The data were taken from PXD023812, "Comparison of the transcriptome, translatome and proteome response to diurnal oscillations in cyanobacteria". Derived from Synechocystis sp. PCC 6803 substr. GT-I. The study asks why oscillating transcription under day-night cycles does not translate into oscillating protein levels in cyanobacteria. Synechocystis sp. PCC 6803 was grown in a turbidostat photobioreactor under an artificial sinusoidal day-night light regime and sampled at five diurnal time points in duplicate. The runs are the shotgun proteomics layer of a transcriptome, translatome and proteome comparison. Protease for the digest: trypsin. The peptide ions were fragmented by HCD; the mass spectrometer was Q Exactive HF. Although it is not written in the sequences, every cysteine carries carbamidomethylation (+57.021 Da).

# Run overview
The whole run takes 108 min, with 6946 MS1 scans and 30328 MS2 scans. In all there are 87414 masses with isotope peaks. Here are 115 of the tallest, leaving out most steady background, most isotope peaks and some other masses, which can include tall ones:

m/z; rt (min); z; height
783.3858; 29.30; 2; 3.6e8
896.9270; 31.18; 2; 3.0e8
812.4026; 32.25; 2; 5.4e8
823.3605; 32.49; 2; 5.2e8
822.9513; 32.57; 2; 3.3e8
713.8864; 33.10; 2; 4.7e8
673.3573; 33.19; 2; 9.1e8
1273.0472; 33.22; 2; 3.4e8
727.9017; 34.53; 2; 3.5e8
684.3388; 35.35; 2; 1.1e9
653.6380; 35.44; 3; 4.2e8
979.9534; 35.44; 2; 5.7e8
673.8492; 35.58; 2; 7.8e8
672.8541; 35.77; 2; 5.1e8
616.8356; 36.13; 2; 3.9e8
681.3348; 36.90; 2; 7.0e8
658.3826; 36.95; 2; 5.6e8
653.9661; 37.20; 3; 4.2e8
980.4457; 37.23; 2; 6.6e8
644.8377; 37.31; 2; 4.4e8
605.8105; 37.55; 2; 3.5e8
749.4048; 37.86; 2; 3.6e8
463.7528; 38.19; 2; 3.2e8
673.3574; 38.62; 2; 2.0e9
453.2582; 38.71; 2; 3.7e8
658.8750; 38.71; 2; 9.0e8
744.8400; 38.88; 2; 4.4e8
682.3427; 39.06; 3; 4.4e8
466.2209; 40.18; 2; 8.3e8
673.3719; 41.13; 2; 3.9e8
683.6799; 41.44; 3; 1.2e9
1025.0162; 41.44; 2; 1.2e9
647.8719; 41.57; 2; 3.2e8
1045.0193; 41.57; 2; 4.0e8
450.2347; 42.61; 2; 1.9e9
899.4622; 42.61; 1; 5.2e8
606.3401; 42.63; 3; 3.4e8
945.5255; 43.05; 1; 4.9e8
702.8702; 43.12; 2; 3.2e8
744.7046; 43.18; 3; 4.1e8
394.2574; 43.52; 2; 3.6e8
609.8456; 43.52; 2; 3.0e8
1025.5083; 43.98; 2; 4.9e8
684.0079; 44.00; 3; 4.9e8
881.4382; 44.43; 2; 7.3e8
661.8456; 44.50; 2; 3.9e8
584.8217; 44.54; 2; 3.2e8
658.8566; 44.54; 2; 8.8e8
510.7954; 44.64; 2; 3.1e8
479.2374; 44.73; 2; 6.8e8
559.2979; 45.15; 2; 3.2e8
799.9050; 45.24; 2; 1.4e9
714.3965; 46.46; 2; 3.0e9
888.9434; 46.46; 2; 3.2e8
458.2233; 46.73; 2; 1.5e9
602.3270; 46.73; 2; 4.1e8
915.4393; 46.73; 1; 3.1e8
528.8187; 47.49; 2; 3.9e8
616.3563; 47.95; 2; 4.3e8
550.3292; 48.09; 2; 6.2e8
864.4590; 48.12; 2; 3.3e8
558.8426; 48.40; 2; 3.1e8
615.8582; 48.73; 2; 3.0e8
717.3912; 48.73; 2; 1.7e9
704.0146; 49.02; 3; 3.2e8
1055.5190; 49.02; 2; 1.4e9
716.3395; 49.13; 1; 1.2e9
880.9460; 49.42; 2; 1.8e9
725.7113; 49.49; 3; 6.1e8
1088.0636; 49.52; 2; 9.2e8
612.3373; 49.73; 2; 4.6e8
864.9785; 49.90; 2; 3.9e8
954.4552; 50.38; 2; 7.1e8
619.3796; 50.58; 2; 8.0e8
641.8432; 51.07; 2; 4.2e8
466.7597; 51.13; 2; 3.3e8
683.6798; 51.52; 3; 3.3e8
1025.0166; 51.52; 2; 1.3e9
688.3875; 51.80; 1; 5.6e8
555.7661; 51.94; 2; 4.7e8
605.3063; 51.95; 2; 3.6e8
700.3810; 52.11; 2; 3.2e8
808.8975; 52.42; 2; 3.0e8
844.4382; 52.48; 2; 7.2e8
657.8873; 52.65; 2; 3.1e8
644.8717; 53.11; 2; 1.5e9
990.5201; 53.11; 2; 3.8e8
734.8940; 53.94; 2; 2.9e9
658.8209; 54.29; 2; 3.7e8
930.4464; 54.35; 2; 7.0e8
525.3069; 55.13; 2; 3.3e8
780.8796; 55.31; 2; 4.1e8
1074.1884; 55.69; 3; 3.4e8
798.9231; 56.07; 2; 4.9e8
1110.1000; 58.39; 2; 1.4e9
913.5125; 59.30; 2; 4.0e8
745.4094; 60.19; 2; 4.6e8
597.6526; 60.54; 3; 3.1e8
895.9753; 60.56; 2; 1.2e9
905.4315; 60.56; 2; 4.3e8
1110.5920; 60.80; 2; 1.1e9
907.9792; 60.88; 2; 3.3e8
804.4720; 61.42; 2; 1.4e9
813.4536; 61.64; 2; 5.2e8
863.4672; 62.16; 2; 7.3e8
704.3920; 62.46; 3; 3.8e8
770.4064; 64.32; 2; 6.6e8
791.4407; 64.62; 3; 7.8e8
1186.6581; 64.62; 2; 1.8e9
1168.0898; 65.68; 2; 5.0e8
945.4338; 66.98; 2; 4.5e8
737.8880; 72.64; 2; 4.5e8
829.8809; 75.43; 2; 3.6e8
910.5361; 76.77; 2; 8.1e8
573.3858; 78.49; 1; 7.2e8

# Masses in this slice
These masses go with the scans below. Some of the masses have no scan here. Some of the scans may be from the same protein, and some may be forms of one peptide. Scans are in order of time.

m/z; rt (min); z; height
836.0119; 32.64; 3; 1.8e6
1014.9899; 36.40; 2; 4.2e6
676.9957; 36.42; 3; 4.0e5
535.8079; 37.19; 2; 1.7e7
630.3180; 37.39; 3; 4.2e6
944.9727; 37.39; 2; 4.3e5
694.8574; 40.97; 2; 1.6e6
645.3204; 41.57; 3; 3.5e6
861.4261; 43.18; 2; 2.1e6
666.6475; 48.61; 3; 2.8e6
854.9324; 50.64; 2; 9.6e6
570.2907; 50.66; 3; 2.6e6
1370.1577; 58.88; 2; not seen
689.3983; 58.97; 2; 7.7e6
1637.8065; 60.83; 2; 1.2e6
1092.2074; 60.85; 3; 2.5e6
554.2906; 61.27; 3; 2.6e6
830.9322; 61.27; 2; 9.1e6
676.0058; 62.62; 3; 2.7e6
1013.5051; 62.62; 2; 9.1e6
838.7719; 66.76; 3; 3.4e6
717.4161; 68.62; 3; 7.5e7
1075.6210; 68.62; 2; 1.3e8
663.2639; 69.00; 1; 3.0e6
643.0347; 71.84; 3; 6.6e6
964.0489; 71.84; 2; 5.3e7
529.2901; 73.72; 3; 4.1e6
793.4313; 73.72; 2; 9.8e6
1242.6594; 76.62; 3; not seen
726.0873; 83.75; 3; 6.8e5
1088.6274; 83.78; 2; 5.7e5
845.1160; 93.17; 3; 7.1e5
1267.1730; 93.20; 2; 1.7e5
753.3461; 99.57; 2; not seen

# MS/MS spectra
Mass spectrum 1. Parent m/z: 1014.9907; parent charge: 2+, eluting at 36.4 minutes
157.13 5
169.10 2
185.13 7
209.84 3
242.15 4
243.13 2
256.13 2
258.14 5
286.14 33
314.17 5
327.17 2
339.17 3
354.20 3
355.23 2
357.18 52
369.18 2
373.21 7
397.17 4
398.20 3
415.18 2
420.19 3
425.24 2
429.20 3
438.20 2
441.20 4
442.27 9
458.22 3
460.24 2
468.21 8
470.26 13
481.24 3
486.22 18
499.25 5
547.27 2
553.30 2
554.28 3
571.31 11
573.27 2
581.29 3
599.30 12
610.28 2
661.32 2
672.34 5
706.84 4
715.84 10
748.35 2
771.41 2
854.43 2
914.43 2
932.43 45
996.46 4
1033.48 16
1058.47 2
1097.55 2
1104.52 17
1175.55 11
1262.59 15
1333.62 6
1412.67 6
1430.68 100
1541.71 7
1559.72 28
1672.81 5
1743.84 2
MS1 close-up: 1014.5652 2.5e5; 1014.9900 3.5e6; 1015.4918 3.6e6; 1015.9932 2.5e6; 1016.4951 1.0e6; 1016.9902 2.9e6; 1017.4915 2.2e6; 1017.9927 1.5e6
Sequence: DGIAIEPASAATPSSNSSPEK - 0.99
Protein: Sll0180 protein (sll0180, Q55776)
Interpreted peaks: 157.13 (IA-CO internal); 169.10 (PA internal); 185.13 (IA internal); 242.15 (GIA internal); 243.13 (IE internal); 256.13 (PAS internal); 258.14 (a3); 286.14 (b3); 314.17 (AIE internal); 327.17 (PASA internal); 339.17 (b4-H2O); 355.23 (GIAI internal); 357.18 (b4); 373.21 (y3); 398.20 (PASAA internal); 442.27 (a5); 460.24 (y4); 470.26 (b5); 499.25 (PASAAT internal); 547.27 (y5); 571.31 (a6); 581.29 (b6-H2O); 599.30 (b6); 661.32 (y6); 706.84 (y15-H2O^2); 715.84 (y15^2); 748.35 (y7); 854.43 (b9); 914.43 (y9-H2O); 932.43 (y9); 1033.48 (y10); 1097.55 (b12); 1104.52 (y11); 1175.55 (y12); 1262.59 (y13); 1333.62 (y14); 1412.67 (y15-H2O); 1430.68 (y15); 1541.71 (y16-H2O); 1559.72 (y16); 1672.81 (y17); 1743.84 (y18)

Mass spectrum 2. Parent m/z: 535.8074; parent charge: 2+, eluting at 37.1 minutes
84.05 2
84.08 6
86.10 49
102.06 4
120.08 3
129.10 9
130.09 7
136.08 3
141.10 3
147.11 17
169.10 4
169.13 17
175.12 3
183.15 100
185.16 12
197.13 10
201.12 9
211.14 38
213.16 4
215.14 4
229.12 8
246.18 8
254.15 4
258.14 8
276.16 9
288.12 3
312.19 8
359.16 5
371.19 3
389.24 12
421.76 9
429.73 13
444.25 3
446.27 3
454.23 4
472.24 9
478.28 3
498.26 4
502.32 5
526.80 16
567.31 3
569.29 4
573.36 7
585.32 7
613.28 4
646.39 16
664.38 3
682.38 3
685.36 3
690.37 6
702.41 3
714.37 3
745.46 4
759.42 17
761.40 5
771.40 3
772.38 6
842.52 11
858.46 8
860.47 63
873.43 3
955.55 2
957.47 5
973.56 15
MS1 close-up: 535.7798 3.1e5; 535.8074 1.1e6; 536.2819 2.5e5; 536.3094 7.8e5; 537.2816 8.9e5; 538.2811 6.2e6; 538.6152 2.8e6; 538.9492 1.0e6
Sequence: PLTGEALLEK - 0.90
Protein: Sll0822 protein (sll0822, Q55432)
Interpreted peaks: 84.05 (Imm-E-H2O); 84.08 (Imm-K-NH3); 86.10 (Imm-L/I); 102.06 (Imm-E); 129.10 (y1-H2O); 130.09 (y1-NH3); 147.11 (y1); 183.15 (a2); 197.13 (LT-H2O internal); 211.14 (b2); 215.14 (LT internal); 258.14 (y2-H2O); 276.16 (y2); 288.12 (TGE internal); 312.19 (b3); 359.16 (TGEA internal); 371.19 (GEAL internal); 389.24 (y3); 478.28 (y9-H2O^2); 498.26 (b5); 502.32 (y4); 526.80 (parent-H2O^2); 569.29 (b6); 573.36 (y5); 682.38 (b7); 702.41 (y6); 759.42 (y7); 860.47 (y8); 955.55 (y9-H2O); 973.56 (y9)

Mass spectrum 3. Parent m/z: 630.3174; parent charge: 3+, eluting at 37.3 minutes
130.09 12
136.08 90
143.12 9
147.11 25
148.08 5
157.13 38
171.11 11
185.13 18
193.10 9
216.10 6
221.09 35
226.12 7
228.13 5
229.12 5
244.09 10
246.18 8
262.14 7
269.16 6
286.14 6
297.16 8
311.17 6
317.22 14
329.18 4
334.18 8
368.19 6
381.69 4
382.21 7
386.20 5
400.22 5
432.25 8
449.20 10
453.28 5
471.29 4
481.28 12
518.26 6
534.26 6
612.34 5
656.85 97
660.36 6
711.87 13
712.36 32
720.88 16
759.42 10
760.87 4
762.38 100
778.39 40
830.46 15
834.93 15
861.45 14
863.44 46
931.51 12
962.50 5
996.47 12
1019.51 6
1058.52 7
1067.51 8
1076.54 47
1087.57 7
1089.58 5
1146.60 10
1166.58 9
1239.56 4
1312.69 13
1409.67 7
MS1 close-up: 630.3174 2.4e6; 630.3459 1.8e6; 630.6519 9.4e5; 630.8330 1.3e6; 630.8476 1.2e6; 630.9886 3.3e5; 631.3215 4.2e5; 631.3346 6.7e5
Sequence: YGLDQPQAADRLEDAVK - 0.99
Protein: 3-isopropylmalate dehydrogenase (leuB, P73960)
Interpreted peaks: 130.09 (y1-NH3); 136.08 (Imm-Y); 143.12 (GL-CO internal); 147.11 (y1); 171.11 (GL internal); 193.10 (a2); 216.10 (DQ-CO internal); 221.09 (b2); 226.12 (QP internal); 229.12 (LD internal); 244.09 (DQ internal); 246.18 (y2); 286.14 (GLD internal); 297.16 (PQA internal); 317.22 (y3); 334.18 (b3); 368.19 (PQAA internal); 432.25 (y4); 449.20 (b4); 656.85 (y12^2); 711.87 (y13-H2O^2); 712.36 (y13-NH3^2); 720.88 (y13^2); 778.39 (y14^2); 834.93 (y15^2); 863.44 (y16^2); 1087.57 (y10); 1312.69 (y12)

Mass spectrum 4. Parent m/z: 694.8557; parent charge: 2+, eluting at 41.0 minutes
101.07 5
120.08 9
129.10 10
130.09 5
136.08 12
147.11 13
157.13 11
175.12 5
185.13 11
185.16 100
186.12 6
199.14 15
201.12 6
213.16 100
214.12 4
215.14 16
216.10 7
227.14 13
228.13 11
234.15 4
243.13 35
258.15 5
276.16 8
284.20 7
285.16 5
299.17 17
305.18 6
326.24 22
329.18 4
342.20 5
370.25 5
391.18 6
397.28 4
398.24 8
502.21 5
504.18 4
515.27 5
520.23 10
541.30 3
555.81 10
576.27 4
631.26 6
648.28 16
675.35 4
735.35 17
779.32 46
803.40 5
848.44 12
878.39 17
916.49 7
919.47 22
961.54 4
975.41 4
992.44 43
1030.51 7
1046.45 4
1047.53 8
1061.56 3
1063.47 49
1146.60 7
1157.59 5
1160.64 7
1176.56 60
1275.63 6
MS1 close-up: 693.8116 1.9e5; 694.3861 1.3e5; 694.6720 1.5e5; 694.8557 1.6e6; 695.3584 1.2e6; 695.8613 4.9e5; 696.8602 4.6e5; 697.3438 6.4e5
Sequence: IVLANVMQEDEK - 0.99
Protein: Putative gluconeogenesis factor (sll0154, Q55575)
Interpreted peaks: 101.07 (Imm-Q); 129.10 (y1-H2O); 130.09 (y1-NH3); 147.11 (y1); 157.13 (LA-CO internal); 185.13 (LA internal); 185.16 (a2); 186.12 (NV-CO internal); 213.16 (b2); 214.12 (NV internal); 258.15 (y2-H2O); 276.16 (y2); 284.20 (VLA internal); 285.16 (ANV internal); 299.17 (LAN internal); 326.24 (b3); 391.18 (y3); 397.28 (b4); 398.24 (VLAN internal); 502.21 (y4-H2O); 504.18 (MQED internal); 520.23 (y4); 631.26 (y5-NH3); 648.28 (y5); 779.32 (y6); 878.39 (y7); 975.41 (y8-NH3); 992.44 (y8); 1046.45 (y9-NH3); 1063.47 (y9); 1176.56 (y10); 1275.63 (y11)

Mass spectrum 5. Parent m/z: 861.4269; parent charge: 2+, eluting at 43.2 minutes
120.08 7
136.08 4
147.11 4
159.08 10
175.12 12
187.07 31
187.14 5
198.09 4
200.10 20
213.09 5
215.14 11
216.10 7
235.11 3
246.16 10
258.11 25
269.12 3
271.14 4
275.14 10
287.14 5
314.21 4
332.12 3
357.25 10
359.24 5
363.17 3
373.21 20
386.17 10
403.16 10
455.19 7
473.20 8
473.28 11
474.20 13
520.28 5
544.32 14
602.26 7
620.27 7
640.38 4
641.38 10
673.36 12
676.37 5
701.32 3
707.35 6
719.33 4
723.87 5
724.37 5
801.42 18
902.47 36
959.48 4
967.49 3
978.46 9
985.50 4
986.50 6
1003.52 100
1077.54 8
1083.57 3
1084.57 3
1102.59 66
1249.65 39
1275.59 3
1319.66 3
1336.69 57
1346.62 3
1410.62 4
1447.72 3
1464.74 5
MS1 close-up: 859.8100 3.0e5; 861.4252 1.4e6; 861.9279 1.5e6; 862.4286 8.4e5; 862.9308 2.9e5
Sequence: DAAQSFVTTQEANLAR - 0.99
Protein: Sll0180 protein (sll0180, Q55776)
Interpreted peaks: 120.08 (Imm-F); 159.08 (a2); 175.12 (y1); 187.07 (b2); 198.09 (QS-H2O internal); 200.10 (AQ internal); 216.10 (QS internal); 235.11 (SF internal); 246.16 (y2); 258.11 (b3); 269.12 (AQS-H2O internal); 271.14 (AAQ internal); 287.14 (AQS internal); 359.24 (y3); 363.17 (QSF internal); 386.17 (b4); 455.19 (b5-H2O); 473.20 (b5); 473.28 (y4); 544.32 (y5); 602.26 (b6-H2O); 620.27 (b6); 673.36 (y6); 701.32 (b7-H2O); 719.33 (b7); 723.87 (y13-H2O^2); 724.37 (y13-H2O^2 isotope); 801.42 (y7); 902.47 (y8); 985.50 (y9-H2O); 986.50 (y9-NH3); 1003.52 (y9); 1084.57 (y10-H2O); 1102.59 (y10); 1249.65 (y11); 1319.66 (y12-NH3); 1336.69 (y12); 1447.72 (y13-NH3); 1464.74 (y13)
Likely also present: TLVANM[+15.9949]VDGVAQGFER, 2+, precursor 861.93. Ions: 215.14 (b2); 314.21 (b3); 707.35 (y6); 978.46 (y9); 1077.54 (y10)

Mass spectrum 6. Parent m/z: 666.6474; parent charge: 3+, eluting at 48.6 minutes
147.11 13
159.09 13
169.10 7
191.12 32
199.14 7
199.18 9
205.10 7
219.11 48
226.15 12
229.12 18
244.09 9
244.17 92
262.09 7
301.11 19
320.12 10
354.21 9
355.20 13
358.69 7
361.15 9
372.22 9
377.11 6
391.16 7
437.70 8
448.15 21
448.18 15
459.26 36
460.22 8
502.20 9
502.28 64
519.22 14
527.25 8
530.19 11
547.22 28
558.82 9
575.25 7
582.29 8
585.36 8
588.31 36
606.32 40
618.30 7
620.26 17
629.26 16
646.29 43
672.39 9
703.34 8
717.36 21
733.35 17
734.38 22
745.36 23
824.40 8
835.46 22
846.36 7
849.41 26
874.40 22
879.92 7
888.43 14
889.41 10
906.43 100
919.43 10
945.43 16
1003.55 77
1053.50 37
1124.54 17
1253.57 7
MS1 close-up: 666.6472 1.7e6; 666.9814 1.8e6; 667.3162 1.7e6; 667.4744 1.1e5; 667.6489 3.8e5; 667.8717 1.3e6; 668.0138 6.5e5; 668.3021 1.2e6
Sequence: ADNM[+15.9949]VVVEAFGDQFSQPK - 0.99
Protein: Large ribosomal subunit protein uL4 (rplD, P73319)
Interpreted peaks: 147.11 (y1); 191.12 (AF-CO internal); 199.14 (VV internal); 205.10 (FG internal); 219.11 (AF internal); 226.15 (y2-H2O); 229.12 (VE internal); 244.09 (DQ internal); 244.17 (y2); 262.09 (NM[+15.9949] internal); 301.11 (b3); 320.12 (FGD internal); 354.21 (y3-H2O); 355.20 (y3-NH3); 358.69 (y6-H2O^2); 361.15 (NM[+15.9949]V internal); 372.22 (y3); 377.11 (DNM[+15.9949] internal); 391.16 (DQF internal); 448.15 (b4); 448.18 (FGDQ internal); 459.26 (y4); 460.22 (NM[+15.9949]VV internal); 519.22 (a5); 527.25 (y9^2); 530.19 (b5-NH3); 547.22 (b5); 582.29 (b6-CH4SO); 588.31 (y5-H2O); 606.32 (y5); 618.30 (a6); 629.26 (b6-NH3); 646.29 (b6); 717.36 (y6-NH3); 734.38 (y6); 745.36 (b7); 849.41 (y7); 874.40 (b8); 888.43 (y8-H2O); 889.41 (y8-NH3); 906.43 (y8); 945.43 (b9); 1053.50 (y9); 1124.54 (y10); 1253.57 (y11)

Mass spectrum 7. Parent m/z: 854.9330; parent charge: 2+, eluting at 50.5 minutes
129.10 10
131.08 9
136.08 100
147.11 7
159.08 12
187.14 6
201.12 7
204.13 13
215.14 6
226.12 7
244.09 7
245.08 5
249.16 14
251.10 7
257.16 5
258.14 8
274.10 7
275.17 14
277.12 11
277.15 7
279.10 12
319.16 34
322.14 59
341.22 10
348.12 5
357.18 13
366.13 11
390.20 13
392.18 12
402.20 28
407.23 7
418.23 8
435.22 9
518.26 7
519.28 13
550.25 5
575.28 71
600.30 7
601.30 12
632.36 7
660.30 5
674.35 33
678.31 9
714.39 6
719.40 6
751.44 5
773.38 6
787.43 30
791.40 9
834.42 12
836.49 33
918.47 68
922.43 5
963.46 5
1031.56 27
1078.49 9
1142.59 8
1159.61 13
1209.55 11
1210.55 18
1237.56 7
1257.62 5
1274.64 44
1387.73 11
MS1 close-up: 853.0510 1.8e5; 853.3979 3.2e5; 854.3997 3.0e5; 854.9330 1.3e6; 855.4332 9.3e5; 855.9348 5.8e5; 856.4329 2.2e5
Sequence: SAYIDQIMLVGQDQK - 0.99
Protein: Long-chain-fatty-acid CoA ligase (slr1609, P73004)
Interpreted peaks: 129.10 (y1-H2O); 131.08 (a2); 136.08 (Imm-Y); 147.11 (y1); 159.08 (b2); 244.09 (DQ internal); 249.16 (YI-CO internal); 257.16 (y2-H2O); 258.14 (y2-NH3); 275.17 (y2); 277.15 (YI internal); 322.14 (b3); 357.18 (IDQ internal); 390.20 (y3); 392.18 (YID internal); 407.23 (a4); 435.22 (b4); 518.26 (y4); 550.25 (b5); 575.28 (y5); 660.30 (b6-H2O); 674.35 (y6); 678.31 (b6); 773.38 (b7-H2O); 787.43 (y7); 791.40 (b7); 918.47 (y8); 922.43 (b8); 1031.56 (y9); 1142.59 (y10-NH3); 1159.61 (y10); 1257.62 (y11-NH3); 1274.64 (y11); 1387.73 (y12)

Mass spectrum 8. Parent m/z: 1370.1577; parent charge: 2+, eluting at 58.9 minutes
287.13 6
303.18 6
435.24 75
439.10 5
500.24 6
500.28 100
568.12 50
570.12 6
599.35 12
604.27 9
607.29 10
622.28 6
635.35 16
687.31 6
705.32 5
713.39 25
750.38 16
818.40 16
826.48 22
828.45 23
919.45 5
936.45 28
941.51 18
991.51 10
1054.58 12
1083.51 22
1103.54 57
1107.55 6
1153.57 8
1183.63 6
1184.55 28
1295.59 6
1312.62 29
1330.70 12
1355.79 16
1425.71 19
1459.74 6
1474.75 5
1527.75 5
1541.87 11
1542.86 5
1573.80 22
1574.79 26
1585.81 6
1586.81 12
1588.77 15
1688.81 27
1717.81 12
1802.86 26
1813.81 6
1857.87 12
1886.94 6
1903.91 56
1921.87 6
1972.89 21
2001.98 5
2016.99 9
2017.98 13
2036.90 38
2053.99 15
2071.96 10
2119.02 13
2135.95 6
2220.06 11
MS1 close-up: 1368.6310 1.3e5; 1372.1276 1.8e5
Sequence: TGQSFTTITNN[+0.9840]NEFELDINVPVER - 0.60 or TGQSFTTITNNN[+0.9840]EFELDINVPVER - 0.35
Positional isomers that this scan does not fully resolve.
Protein: Sll0180 protein (sll0180, Q55776)
Interpreted peaks (best match): 287.13 (b3); 500.28 (y4); 599.35 (y5); 604.27 (b6-H2O); 622.28 (b6); 705.32 (b7-H2O); 713.39 (y6); 818.40 (b8-H2O); 826.48 (y7); 919.45 (b9-H2O); 941.51 (y8); 1054.58 (y9); 1183.63 (y10); 1330.70 (y11); 1459.74 (y12); 1573.80 (y13); 1688.81 (y14); 1802.86 (y15); 1903.91 (y16); 2016.99 (y17)

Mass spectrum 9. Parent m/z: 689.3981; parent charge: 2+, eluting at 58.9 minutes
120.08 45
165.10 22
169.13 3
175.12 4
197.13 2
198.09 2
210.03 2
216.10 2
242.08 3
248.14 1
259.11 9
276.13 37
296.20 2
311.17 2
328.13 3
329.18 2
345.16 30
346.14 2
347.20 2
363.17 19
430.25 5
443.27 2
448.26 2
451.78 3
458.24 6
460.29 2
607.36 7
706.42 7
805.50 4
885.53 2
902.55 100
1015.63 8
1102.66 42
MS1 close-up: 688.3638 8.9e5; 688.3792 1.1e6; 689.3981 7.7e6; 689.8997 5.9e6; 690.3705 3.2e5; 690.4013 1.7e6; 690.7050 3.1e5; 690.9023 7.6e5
Sequence: FQSLPVVFLTAR - 0.99
Protein: Response regulator Rre1 (rre1, P72781)
Interpreted peaks: 120.08 (Imm-F); 169.13 (PV-CO internal); 175.12 (y1); 197.13 (PV internal); 198.09 (QS-H2O internal); 216.10 (QS internal); 248.14 (a2); 259.11 (b2-NH3); 276.13 (b2); 296.20 (PVV internal); 311.17 (QSL-H2O internal); 329.18 (QSL internal); 345.16 (b3-H2O); 346.14 (b3-NH3); 347.20 (y3); 363.17 (b3); 443.27 (y4-NH3); 451.78 (y8^2); 458.24 (b4-H2O); 460.29 (y4); 607.36 (y5); 706.42 (y6); 805.50 (y7); 885.53 (y8-NH3); 902.55 (y8); 1015.63 (y9); 1102.66 (y10)

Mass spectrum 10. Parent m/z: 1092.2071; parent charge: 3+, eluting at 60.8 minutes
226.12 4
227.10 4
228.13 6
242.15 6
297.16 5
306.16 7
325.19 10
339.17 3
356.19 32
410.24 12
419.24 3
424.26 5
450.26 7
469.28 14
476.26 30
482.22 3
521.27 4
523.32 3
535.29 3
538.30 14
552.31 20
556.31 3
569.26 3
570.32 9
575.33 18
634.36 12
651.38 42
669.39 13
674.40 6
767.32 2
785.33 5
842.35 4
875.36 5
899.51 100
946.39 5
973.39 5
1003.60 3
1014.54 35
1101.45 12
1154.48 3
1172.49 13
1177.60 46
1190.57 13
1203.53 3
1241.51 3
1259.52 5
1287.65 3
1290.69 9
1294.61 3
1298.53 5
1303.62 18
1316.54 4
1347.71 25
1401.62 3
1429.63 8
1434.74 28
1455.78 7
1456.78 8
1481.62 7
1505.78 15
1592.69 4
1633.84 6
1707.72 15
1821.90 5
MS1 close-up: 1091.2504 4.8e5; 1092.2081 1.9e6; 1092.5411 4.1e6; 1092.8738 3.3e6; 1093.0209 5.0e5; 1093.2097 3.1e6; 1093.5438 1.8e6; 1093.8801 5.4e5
Sequence: NLQITVPEPSASSEGMQASGLYDPQVVGLMR - 0.99
Protein: Long-chain-fatty-acid CoA ligase (slr1609, P73004)
Interpreted peaks: 226.12 (PQ internal); 227.10 (PE internal); 228.13 (b2); 242.15 (LQ internal); 306.16 (y2); 325.19 (PQV internal); 339.17 (b3-NH3); 356.19 (b3); 419.24 (y3); 424.26 (PQVV internal); 450.26 (y8^2); 469.28 (b4); 476.26 (y4); 482.22 (PEPSA internal); 552.31 (b5-H2O); 569.26 (PEPSAS internal); 570.32 (b5); 575.33 (y5); 651.38 (b6-H2O); 669.39 (b6); 674.40 (y6); 899.51 (y8); 1014.54 (y9); 1177.60 (y10); 1190.57 (y23^2); 1290.69 (y11); 1294.61 (y25-H2O^2); 1303.62 (y25^2); 1347.71 (y12); 1434.74 (y13); 1505.78 (y14); 1633.84 (y15); 1821.90 (y17)

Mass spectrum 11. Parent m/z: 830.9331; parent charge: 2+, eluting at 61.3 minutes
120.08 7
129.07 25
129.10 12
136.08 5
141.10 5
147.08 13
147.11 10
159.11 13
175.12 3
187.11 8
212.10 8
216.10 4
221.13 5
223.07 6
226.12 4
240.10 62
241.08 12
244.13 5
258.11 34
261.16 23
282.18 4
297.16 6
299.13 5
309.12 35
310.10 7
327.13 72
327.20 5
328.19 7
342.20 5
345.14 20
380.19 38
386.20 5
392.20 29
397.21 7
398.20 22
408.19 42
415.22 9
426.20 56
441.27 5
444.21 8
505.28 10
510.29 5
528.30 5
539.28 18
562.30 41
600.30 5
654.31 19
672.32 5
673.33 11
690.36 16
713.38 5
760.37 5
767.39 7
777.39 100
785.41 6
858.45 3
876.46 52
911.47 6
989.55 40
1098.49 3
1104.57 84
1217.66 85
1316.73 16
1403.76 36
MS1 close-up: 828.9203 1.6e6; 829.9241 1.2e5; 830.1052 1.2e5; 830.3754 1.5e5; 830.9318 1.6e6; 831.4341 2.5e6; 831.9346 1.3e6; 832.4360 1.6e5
Sequence: EQSVLDLVSQGLMNK - 0.99
Protein: Response regulator Rre1 (rre1, P72781)
Interpreted peaks: 129.10 (y1-H2O); 147.11 (y1); 159.11 (SV-CO internal); 187.11 (SV internal); 216.10 (QS internal); 240.10 (b2-H2O); 241.08 (b2-NH3); 244.13 (y2-NH3); 258.11 (b2); 261.16 (y2); 327.13 (b3-H2O); 328.19 (VLD internal); 342.20 (LDL internal); 345.14 (b3); 380.19 (y7-H2O^2); 386.20 (SQGL internal); 392.20 (y3); 415.22 (SVLD internal); 426.20 (b4-H2O); 441.27 (VLDL internal); 444.21 (b4); 505.28 (y4); 539.28 (b5-H2O); 562.30 (y5); 654.31 (b6-H2O); 672.32 (b6); 673.33 (y6-NH3); 690.36 (y6); 760.37 (y7-NH3); 767.39 (b7-H2O); 777.39 (y7); 785.41 (b7); 858.45 (y8-H2O); 876.46 (y8); 989.55 (y9); 1104.57 (y10); 1217.66 (y11); 1316.73 (y12); 1403.76 (y13)

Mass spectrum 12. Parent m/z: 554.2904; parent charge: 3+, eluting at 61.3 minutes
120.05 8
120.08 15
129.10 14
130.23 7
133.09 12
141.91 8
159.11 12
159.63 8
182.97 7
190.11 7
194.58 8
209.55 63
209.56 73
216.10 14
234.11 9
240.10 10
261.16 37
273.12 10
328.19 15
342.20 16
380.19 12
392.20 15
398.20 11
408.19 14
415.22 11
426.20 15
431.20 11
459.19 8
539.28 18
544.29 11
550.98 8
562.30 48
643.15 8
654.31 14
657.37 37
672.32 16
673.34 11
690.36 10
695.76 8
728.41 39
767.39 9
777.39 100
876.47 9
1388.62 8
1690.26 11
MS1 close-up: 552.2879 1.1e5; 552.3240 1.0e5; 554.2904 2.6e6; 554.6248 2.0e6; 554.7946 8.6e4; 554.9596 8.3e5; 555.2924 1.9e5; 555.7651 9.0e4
Same neutral mass as scan 11, at another charge and at about the same time. Recurring here: scan 11's b6, y2, y3, y5, y6, y7 and y8.
Sequence: EQSVLDLVSQGLMNK - 0.99
Protein: Response regulator Rre1 (rre1, P72781)
Interpreted peaks: 129.10 (y1-H2O); 240.10 (b2-H2O); 261.16 (y2); 273.12 (SQG internal); 328.19 (VLD internal); 342.20 (LDL internal); 380.19 (y7-H2O^2); 392.20 (y3); 415.22 (SVLD internal); 426.20 (b4-H2O); 539.28 (b5-H2O); 562.30 (y5); 654.31 (b6-H2O); 672.32 (b6); 673.34 (y6-NH3); 690.36 (y6); 767.39 (b7-H2O); 777.39 (y7); 876.47 (y8)

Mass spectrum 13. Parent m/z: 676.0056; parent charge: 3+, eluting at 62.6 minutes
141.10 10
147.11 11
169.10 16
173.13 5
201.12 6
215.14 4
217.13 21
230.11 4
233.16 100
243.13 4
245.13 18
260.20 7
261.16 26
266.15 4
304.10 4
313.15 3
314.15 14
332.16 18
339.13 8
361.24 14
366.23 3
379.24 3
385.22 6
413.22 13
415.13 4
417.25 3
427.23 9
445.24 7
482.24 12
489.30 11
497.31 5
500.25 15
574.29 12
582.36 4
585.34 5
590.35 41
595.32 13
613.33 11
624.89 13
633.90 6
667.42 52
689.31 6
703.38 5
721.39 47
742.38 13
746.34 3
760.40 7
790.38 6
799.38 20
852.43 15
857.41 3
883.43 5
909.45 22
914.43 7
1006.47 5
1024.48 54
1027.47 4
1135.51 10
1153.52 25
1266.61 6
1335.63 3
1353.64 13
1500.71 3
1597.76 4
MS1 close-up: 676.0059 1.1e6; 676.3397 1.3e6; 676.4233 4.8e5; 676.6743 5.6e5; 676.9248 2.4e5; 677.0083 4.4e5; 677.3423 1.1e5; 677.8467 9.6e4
Sequence: FIPAPFSLEN[+0.9840]GMMTQTLK - 0.99
Protein: Long-chain-fatty-acid CoA ligase (slr1609, P73004)
Interpreted peaks: 141.10 (PA-CO internal); 147.11 (y1); 169.10 (PA internal); 173.13 (SL-CO internal); 201.12 (SL internal); 215.14 (TL internal); 217.13 (PF-CO internal); 230.11 (TQ internal); 233.16 (a2); 243.13 (LE internal); 245.13 (PF internal); 260.20 (y2); 261.16 (b2); 266.15 (PAP internal); 304.10 (N[+0.9840]GM internal); 314.15 (PFS-H2O internal); 332.16 (PFS internal); 361.24 (y3); 379.24 (IPAP internal); 413.22 (PAPF internal); 445.24 (PFSL internal); 489.30 (y4); 500.25 (PAPFS internal); 574.29 (PFSLE internal); 590.35 (y5); 613.33 (PAPFSL internal); 689.31 (PFSLEN[+0.9840] internal); 703.38 (y6-H2O); 721.39 (y6); 760.40 (b7); 790.38 (y14-H2O^2); 799.38 (y14^2); 852.43 (y7); 883.43 (y16^2); 909.45 (y8); 1006.47 (y9-H2O); 1024.48 (y9); 1135.51 (y10-H2O); 1153.52 (y10); 1266.61 (y11); 1335.63 (y12-H2O); 1353.64 (y12); 1500.71 (y13); 1597.76 (y14)

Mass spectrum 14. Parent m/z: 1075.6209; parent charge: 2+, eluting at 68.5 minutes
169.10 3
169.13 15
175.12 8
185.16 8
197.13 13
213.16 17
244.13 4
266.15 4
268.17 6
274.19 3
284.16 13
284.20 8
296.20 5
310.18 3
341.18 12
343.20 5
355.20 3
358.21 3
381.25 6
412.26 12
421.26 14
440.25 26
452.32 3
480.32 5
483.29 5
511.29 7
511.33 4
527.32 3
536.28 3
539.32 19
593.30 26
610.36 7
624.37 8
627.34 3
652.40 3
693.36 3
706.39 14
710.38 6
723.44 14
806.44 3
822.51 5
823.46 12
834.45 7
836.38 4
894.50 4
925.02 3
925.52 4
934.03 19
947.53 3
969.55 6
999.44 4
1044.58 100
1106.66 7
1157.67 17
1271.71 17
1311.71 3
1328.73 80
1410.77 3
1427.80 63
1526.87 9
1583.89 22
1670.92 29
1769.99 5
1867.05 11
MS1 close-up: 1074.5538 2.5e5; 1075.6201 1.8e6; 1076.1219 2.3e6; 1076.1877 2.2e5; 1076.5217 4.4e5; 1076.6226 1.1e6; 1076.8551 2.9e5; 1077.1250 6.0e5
Sequence: VLAPVSGVVGNLPLQIGDFVR - 0.99
Protein: Sll0180 protein (sll0180, Q55776)
Interpreted peaks: 169.10 (AP internal); 169.13 (PV-CO internal); 175.12 (y1); 185.16 (a2); 197.13 (PV internal); 213.16 (b2); 244.13 (VSG internal); 266.15 (PVS-H2O internal); 268.17 (APV internal); 274.19 (y2); 284.16 (PVS internal); 284.20 (b3); 341.18 (PVSG internal); 343.20 (VSGV internal); 355.20 (APVS internal); 381.25 (b4); 412.26 (LQIG internal); 421.26 (y3); 440.25 (PVSGV internal); 452.32 (a5); 480.32 (b5); 536.28 (y4); 539.32 (PVSGVV internal); 593.30 (y5); 624.37 (b7); 706.39 (y6); 723.44 (b8); 822.51 (b9); 834.45 (y7); 925.02 (y18-H2O^2); 925.52 (y18-H2O^2 isotope); 934.03 (y18^2); 947.53 (y8); 969.55 (y19^2); 1044.58 (y9); 1106.66 (b12); 1157.67 (y10); 1271.71 (y11); 1311.71 (y12-NH3); 1328.73 (y12); 1410.77 (y13-NH3); 1427.80 (y13); 1526.87 (y14); 1583.89 (y15); 1670.92 (y16); 1769.99 (y17); 1867.05 (y18)

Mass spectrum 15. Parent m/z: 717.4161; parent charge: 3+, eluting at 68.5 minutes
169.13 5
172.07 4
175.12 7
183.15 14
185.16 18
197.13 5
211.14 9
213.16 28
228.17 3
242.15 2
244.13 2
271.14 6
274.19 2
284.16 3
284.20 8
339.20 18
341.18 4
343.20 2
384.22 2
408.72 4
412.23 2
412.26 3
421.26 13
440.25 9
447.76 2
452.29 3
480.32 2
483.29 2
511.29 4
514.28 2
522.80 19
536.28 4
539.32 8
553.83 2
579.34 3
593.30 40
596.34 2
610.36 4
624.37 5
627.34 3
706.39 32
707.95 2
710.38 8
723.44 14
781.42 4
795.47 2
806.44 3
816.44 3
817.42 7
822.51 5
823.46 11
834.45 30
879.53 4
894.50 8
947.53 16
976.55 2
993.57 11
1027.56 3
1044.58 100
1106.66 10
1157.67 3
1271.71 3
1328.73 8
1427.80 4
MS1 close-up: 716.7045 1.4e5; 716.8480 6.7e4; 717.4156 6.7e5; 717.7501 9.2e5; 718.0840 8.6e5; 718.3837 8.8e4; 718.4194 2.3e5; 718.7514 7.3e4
The same neutral mass as scan 14, in a different charge state and at about the same time. Recurring here: that scan's y6, y7, y8, y9, y10, y11, y12 and y13.
Sequence: VLAPVSGVVGNLPLQIGDFVR - 0.99
Protein: Sll0180 protein (sll0180, Q55776)
Interpreted peaks: 169.13 (PV-CO internal); 172.07 (GN internal); 175.12 (y1); 183.15 (LP-CO internal); 185.16 (a2); 197.13 (PV internal); 211.14 (LP internal); 213.16 (b2); 242.15 (LQ internal); 244.13 (VSG internal); 271.14 (VGN internal); 274.19 (y2); 284.16 (PVS internal); 284.20 (b3); 339.20 (PLQ internal); 341.18 (PVSG internal); 343.20 (VSGV internal); 384.22 (VGNL internal); 408.72 (y7-H2O^2); 412.26 (LQIG internal); 421.26 (y3); 440.25 (PVSGV internal); 452.29 (LPLQ internal); 480.32 (b5); 514.28 (y9-NH3^2); 522.80 (y9^2); 536.28 (y4); 539.32 (PVSGVV internal); 579.34 (y10^2); 593.30 (y5); 624.37 (b7); 706.39 (y6); 723.44 (b8); 816.44 (y7-H2O); 817.42 (y7-NH3); 822.51 (b9); 834.45 (y7); 879.53 (b10); 947.53 (y8); 976.55 (b11-NH3); 993.57 (b11); 1027.56 (y9-NH3); 1044.58 (y9); 1106.66 (b12); 1157.67 (y10); 1271.71 (y11); 1328.73 (y12); 1427.80 (y13)

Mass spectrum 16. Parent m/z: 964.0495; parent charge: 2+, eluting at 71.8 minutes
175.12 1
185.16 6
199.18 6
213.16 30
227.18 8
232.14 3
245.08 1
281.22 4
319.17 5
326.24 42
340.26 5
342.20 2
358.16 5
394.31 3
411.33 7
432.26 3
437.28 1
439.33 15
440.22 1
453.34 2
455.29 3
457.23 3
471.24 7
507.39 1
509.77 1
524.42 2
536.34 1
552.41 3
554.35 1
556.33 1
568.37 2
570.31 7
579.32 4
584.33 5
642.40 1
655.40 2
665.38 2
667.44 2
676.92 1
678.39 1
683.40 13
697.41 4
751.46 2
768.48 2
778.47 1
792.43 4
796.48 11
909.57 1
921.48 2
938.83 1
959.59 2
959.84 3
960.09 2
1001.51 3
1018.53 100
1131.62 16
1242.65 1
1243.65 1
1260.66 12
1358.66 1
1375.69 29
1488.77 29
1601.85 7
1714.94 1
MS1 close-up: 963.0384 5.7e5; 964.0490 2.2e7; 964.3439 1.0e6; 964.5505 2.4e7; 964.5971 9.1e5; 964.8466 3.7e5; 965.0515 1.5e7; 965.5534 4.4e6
Sequence: VLLILDEIPENVFLSGR - 0.99
Protein: Large ribosomal subunit protein uL4 (rplD, P73319)
Interpreted peaks: 175.12 (y1); 185.16 (a2); 199.18 (LL-CO internal); 213.16 (b2); 227.18 (LL internal); 232.14 (y2); 245.08 (DE internal); 319.17 (y3); 326.24 (b3); 340.26 (LLI internal); 342.20 (ILD internal); 358.16 (LDE internal); 411.33 (a4); 432.26 (y4); 439.33 (b4); 440.22 (PENV internal); 453.34 (LLIL internal); 455.29 (LILD internal); 471.24 (ILDE internal); 509.77 (y9^2); 524.42 (a5); 552.41 (b5); 579.32 (y5); 667.44 (b6); 678.39 (y6); 768.48 (a7); 778.47 (b7-H2O); 792.43 (y7); 796.48 (b7); 909.57 (b8); 921.48 (y8); 1001.51 (y9-NH3); 1018.53 (y9); 1131.62 (y10); 1242.65 (y11-H2O); 1243.65 (y11-H2O isotope); 1260.66 (y11); 1358.66 (y12-NH3); 1375.69 (y12); 1488.77 (y13); 1601.85 (y14); 1714.94 (y15)

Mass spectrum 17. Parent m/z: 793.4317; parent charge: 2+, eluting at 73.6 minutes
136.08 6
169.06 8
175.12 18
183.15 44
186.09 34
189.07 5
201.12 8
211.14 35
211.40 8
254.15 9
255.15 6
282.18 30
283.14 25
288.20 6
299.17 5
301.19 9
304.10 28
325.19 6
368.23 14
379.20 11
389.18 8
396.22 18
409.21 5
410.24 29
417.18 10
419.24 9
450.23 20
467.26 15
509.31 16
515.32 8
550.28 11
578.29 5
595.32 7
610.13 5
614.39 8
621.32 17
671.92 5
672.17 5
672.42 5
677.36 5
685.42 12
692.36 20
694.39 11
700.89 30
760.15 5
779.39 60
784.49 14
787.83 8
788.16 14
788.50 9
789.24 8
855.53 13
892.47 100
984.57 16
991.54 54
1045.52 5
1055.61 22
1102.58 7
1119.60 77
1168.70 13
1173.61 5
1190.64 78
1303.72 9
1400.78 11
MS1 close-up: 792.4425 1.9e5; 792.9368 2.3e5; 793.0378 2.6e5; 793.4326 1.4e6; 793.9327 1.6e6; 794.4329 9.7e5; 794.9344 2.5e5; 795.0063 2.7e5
Sequence: ANPLAQVLSAAMMLR - 0.99
Protein: 3-isopropylmalate dehydrogenase (leuB, P73960)
Interpreted peaks: 169.06 (b2-NH3); 175.12 (y1); 183.15 (PL-CO internal); 186.09 (b2); 201.12 (LS internal); 211.14 (PL internal); 255.15 (a3); 282.18 (PLA internal); 283.14 (b3); 288.20 (y2); 299.17 (AQV internal); 325.19 (NPL internal); 368.23 (a4); 379.20 (b4-NH3); 396.22 (b4); 410.24 (PLAQ internal); 419.24 (y3); 450.23 (b5-NH3); 467.26 (b5); 509.31 (PLAQV internal); 550.28 (y4); 578.29 (b6-NH3); 595.32 (b6); 621.32 (y5); 677.36 (b7-NH3); 692.36 (y6); 694.39 (b7); 700.89 (y13^2); 779.39 (y7); 892.47 (y8); 991.54 (y9); 1102.58 (y10-NH3); 1119.60 (y10); 1173.61 (y11-NH3); 1190.64 (y11); 1303.72 (y12); 1400.78 (y13)

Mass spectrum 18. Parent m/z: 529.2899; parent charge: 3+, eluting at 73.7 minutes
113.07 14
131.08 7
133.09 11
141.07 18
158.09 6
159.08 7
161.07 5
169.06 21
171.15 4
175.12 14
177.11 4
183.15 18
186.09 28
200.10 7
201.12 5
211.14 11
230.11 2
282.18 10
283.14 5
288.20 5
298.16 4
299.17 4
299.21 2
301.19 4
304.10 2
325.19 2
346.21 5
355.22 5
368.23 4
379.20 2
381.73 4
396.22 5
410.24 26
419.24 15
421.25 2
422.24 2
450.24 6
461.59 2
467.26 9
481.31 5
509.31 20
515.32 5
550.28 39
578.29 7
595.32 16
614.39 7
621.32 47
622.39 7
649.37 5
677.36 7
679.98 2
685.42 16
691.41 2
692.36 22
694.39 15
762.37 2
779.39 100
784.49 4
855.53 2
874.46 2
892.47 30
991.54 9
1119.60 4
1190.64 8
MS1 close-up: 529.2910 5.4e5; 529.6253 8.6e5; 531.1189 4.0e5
The same neutral mass as scan 17, in a different charge state and at about the same time. The peaks in common include scan 17's y4, y5, y6, y7, y8, y9, y10 and y11.
Sequence: ANPLAQVLSAAMMLR - 0.99
Protein: 3-isopropylmalate dehydrogenase (leuB, P73960)
Interpreted peaks: 131.08 (SA-CO internal); 141.07 (SA-H2O internal); 158.09 (a2); 159.08 (SA internal); 169.06 (b2-NH3); 175.12 (y1); 183.15 (PL-CO internal); 186.09 (b2); 200.10 (AQ internal); 201.12 (LS internal); 211.14 (PL internal); 230.11 (SAA internal); 282.18 (PLA internal); 283.14 (b3); 288.20 (y2); 299.17 (AQV internal); 325.19 (NPL internal); 368.23 (a4); 379.20 (b4-NH3); 396.22 (b4); 410.24 (PLAQ internal); 419.24 (y3); 450.24 (b5-NH3); 467.26 (b5); 509.31 (PLAQV internal); 550.28 (y4); 578.29 (b6-NH3); 595.32 (b6); 621.32 (y5); 622.39 (PLAQVL internal); 677.36 (b7-NH3); 692.36 (y6); 694.39 (b7); 779.39 (y7); 874.46 (y8-H2O); 892.47 (y8); 991.54 (y9); 1119.60 (y10); 1190.64 (y11)

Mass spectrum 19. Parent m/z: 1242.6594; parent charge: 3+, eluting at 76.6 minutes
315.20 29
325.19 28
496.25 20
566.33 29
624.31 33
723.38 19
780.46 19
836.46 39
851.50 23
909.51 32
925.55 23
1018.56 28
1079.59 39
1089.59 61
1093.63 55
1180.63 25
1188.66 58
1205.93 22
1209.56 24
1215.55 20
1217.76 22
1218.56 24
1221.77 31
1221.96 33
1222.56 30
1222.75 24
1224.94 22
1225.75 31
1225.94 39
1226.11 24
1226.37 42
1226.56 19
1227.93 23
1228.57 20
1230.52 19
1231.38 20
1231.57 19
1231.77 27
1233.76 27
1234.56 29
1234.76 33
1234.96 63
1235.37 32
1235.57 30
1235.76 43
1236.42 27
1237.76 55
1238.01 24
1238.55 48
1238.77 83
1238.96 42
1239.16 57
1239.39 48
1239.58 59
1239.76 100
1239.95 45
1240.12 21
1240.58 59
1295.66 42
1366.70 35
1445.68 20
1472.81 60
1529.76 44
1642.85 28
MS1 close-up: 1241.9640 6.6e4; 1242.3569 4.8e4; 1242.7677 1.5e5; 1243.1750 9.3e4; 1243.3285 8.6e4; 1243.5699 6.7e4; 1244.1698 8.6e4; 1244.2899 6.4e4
Sequence: AIPVQLQTLEPSSVVDSNEFVGNLVATNFVELAPK - 0.60
Protein: Sll0180 protein (sll0180, Q55776), if the peptide is right
Interpreted peaks: 315.20 (y3); 851.50 (b8); 1018.56 (y9); 1089.59 (y10); 1093.63 (b10); 1188.66 (y11); 1472.81 (y14)

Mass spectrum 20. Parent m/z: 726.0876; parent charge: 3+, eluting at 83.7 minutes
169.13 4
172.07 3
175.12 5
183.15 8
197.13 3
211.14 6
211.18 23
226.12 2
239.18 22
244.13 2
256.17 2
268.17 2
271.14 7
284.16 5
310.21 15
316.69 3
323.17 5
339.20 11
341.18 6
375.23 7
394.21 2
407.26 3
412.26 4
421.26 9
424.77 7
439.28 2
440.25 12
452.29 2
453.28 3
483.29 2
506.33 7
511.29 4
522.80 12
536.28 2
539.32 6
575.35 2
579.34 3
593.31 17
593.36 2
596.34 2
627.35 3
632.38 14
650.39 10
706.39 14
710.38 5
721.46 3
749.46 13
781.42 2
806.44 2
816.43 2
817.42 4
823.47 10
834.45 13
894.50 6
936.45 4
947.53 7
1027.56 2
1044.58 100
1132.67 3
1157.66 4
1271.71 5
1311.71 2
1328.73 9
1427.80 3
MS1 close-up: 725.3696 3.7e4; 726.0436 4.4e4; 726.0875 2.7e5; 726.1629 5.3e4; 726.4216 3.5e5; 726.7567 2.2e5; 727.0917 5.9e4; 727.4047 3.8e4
Compared with scan 14, the neutral mass is about 26.01 Da heavier. Recurring here: scan 14's y6, y7, y8, y9, y10, y11, y12 and y13. Moved by the same mass: scan 14's b2 to 239.18, b3 to 310.21, b4 to 407.26, b5 to 506.33, b7 to 650.39.
Sequence: [+26.0157]-VLAPVSGVVGNLPLQIGDFVR - 0.85
Protein: Sll0180 protein (sll0180, Q55776)
Interpreted peaks: 169.13 (PV-CO internal); 172.07 (GN internal); 175.12 (y1); 183.15 (LP-CO internal); 197.13 (PV internal); 211.14 (LP internal); 211.18 (a2); 226.12 (VSG-H2O internal); 239.18 (b2); 244.13 (VSG internal); 256.17 (GVV internal); 268.17 (APV internal); 271.14 (VGN internal); 284.16 (PVS internal); 310.21 (b3); 339.20 (PLQ internal); 341.18 (PVSG internal); 407.26 (b4); 421.26 (y3); 440.25 (PVSGV internal); 452.29 (LPLQ internal); 506.33 (b5); 522.80 (y9^2); 536.28 (y4); 539.32 (PVSGVV internal); 575.35 (b6-H2O); 579.34 (y10^2); 593.31 (y5); 593.36 (b6); 632.38 (b7-H2O); 650.39 (b7); 706.39 (y6); 721.46 (a8); 749.46 (b8); 817.42 (y7-NH3); 834.45 (y7); 947.53 (y8); 1027.56 (y9-NH3); 1044.58 (y9); 1132.67 (b12); 1157.66 (y10); 1271.71 (y11); 1311.71 (y12-NH3); 1328.73 (y12); 1427.80 (y13)

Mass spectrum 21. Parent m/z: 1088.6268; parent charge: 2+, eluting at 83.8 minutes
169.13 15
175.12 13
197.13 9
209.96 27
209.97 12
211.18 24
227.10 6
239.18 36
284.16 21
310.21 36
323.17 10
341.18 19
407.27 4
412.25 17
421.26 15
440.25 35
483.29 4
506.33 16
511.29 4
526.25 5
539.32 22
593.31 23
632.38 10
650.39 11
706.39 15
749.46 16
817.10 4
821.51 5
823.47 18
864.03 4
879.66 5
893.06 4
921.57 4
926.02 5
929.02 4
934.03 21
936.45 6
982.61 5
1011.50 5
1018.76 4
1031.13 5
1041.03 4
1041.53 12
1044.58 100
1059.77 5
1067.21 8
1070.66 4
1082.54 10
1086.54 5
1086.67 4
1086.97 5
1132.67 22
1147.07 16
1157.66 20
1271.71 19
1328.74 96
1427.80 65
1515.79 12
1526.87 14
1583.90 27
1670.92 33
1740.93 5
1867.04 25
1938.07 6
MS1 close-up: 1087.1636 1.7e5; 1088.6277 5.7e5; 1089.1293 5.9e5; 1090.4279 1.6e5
The same neutral mass as scan 20, at another charge and at about the same time. The peaks in common include that scan's y3, y5, y6, y9, y10, y11, y12 and y13.
Sequence: [+26.0157]-VLAPVSGVVGNLPLQIGDFVR - 0.85
Protein: Sll0180 protein (sll0180, Q55776)
Interpreted peaks: 169.13 (PV-CO internal); 175.12 (y1); 197.13 (PV internal); 211.18 (a2); 239.18 (b2); 284.16 (PVS internal); 310.21 (b3); 341.18 (PVSG internal); 407.27 (b4); 412.25 (LQIG internal); 421.26 (y3); 440.25 (PVSGV internal); 506.33 (b5); 539.32 (PVSGVV internal); 593.31 (y5); 632.38 (b7-H2O); 650.39 (b7); 706.39 (y6); 749.46 (b8); 934.03 (y18^2); 1044.58 (y9); 1132.67 (b12); 1157.66 (y10); 1271.71 (y11); 1328.74 (y12); 1427.80 (y13); 1526.87 (y14); 1583.90 (y15); 1670.92 (y16); 1867.04 (y18); 1938.07 (y19)

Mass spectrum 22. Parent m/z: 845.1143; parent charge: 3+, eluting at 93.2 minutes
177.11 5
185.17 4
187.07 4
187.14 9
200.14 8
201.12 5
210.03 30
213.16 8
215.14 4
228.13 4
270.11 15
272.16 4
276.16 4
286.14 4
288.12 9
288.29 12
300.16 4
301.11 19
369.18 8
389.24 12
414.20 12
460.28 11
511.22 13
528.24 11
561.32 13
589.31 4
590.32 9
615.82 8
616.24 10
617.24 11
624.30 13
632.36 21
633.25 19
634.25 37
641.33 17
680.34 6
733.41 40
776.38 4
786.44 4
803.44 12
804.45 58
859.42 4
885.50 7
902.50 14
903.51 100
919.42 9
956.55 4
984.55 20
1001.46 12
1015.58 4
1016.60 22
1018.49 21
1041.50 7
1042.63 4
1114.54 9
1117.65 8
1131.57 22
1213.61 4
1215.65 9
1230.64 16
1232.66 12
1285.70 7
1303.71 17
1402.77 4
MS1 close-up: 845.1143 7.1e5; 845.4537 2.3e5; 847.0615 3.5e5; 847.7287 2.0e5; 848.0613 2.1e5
Sequence: ADNLNIYDVLVADTIVATATALEK - 0.99
Protein: Large ribosomal subunit protein uL4 (rplD, P73319)
Interpreted peaks: 185.17 (VL-CO internal); 187.07 (b2); 187.14 (TI-CO internal); 200.14 (NL-CO internal); 213.16 (VL internal); 215.14 (TI internal); 228.13 (NL internal); 270.11 (ADT-H2O internal); 272.16 (y5-H2O^2); 276.16 (y2); 286.14 (VAD internal); 288.12 (ADT internal); 301.11 (b3); 389.24 (y3); 414.20 (b4); 460.28 (y4); 511.22 (b5-NH3); 528.24 (b5); 561.32 (y5); 624.30 (b6-NH3); 632.36 (y6); 641.33 (b6); 733.41 (y7); 786.44 (y8-H2O); 804.45 (y8); 885.50 (y9-H2O); 903.51 (y9); 919.42 (b8); 1001.46 (b9-NH3); 1016.60 (y10); 1018.49 (b9); 1114.54 (b10-NH3); 1117.65 (y11); 1131.57 (b10); 1213.61 (b11-NH3); 1215.65 (y12-NH3); 1230.64 (b11); 1232.66 (y12); 1285.70 (y13-H2O); 1303.71 (y13)

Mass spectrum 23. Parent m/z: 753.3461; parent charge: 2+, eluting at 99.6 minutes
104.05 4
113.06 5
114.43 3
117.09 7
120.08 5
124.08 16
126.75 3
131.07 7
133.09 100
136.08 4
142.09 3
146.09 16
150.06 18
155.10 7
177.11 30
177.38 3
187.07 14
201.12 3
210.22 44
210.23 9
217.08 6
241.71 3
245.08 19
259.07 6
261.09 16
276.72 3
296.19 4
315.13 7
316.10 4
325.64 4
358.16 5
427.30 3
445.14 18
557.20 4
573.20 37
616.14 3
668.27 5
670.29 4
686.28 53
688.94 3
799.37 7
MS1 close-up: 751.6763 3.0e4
Sequence: [-17.0265]-QM[+15.9949]GEQLLSILDEM - 0.99
Protein: 3-isopropylmalate dehydrogenase (leuB, P73960)
Interpreted peaks: 104.05 (Imm-M); 150.06 (y1); 259.07 (b2); 261.09 (y2-H2O); 315.13 (GEQ internal); 316.10 (b3); 358.16 (LDE internal); 445.14 (b4); 573.20 (b5); 668.27 (b6-H2O); 686.28 (b6); 799.37 (b7)

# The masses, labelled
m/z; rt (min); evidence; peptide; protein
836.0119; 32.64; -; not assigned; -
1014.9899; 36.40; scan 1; DGIAIEPASAATPSSNSSPEK; Sll0180 protein (Q55776)
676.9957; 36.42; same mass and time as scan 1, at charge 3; DGIAIEPASAATPSSNSSPEK; Sll0180 protein (Q55776)
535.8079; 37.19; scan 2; PLTGEALLEK; Sll0822 protein (Q55432)
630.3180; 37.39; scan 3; YGLDQPQAADRLEDAVK; leuB
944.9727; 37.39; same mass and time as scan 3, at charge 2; YGLDQPQAADRLEDAVK; leuB
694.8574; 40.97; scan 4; IVLANVMQEDEK; sll0154
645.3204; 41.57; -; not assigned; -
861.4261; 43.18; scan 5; DAAQSFVTTQEANLAR; Sll0180 protein (Q55776)
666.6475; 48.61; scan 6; ADNM[+15.9949]VVVEAFGDQFSQPK; rplD
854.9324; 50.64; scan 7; SAYIDQIMLVGQDQK; Long-chain-fatty-acid CoA ligase (P73004)
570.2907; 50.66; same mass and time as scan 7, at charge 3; SAYIDQIMLVGQDQK; Long-chain-fatty-acid CoA ligase (P73004)
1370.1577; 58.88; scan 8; TGQSFTTITNN[+0.9840]NEFELDINVPVER (site uncertain); Sll0180 protein (Q55776)
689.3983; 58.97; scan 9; FQSLPVVFLTAR; rre1
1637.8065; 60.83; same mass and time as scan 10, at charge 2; NLQITVPEPSASSEGMQASGLYDPQVVGLMR; Long-chain-fatty-acid CoA ligase (P73004)
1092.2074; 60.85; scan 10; NLQITVPEPSASSEGMQASGLYDPQVVGLMR; Long-chain-fatty-acid CoA ligase (P73004)
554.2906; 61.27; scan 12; EQSVLDLVSQGLMNK; rre1
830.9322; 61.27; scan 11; EQSVLDLVSQGLMNK; rre1
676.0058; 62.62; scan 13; FIPAPFSLEN[+0.9840]GMMTQTLK; Long-chain-fatty-acid CoA ligase (P73004)
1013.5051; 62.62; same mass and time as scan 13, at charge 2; FIPAPFSLEN[+0.9840]GMMTQTLK; Long-chain-fatty-acid CoA ligase (P73004)
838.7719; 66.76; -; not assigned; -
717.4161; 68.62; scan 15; VLAPVSGVVGNLPLQIGDFVR; Sll0180 protein (Q55776)
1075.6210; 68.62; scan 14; VLAPVSGVVGNLPLQIGDFVR; Sll0180 protein (Q55776)
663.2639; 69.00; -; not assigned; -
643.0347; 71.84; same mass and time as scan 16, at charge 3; VLLILDEIPENVFLSGR; rplD
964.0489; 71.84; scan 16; VLLILDEIPENVFLSGR; rplD
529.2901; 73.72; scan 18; ANPLAQVLSAAMMLR; leuB
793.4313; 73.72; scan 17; ANPLAQVLSAAMMLR; leuB
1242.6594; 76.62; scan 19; AIPVQLQTLEPSSVVDSNEFVGNLVATNFVELAPK (uncertain); Sll0180 protein (Q55776), if the peptide is right
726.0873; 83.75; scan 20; [+26.0157]-VLAPVSGVVGNLPLQIGDFVR; Sll0180 protein (Q55776)
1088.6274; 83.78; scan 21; [+26.0157]-VLAPVSGVVGNLPLQIGDFVR; Sll0180 protein (Q55776)
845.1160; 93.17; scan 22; ADNLNIYDVLVADTIVATATALEK; rplD
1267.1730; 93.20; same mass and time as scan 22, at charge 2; ADNLNIYDVLVADTIVATATALEK; rplD
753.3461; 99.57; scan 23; [-17.0265]-QM[+15.9949]GEQLLSILDEM; leuB

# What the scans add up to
- Scans 1, 5, 8, 14, 15, 20 and 21: 4 peptides of Sll0180 protein (sll0180, Q55776). These scans cover residues 133-148, 287-331 and 476-496 of its 501 residues. Scan 19 may belong here too.
- Scans 3, 17, 18 and 23: 3 peptides of 3-isopropylmalate dehydrogenase (leuB, P73960). These scans cover residues 295-326 and 350-362 of its 362 residues.
- Scans 6, 16 and 22: 3 peptides of Large ribosomal subunit protein uL4 (rplD, P73319). These scans cover residues 118-135, 154-170 and 180-203 of its 210 residues.
- Scans 7, 10 and 13: 3 peptides of Long-chain-fatty-acid CoA ligase (slr1609, P73004). These scans cover residues 572-586, 607-637 and 661-678 of its 696 residues.
- Scans 9, 11 and 12: 2 peptides of Response regulator Rre1 (rre1, P72781). These scans cover residues 77-88 and 174-188 of its 231 residues.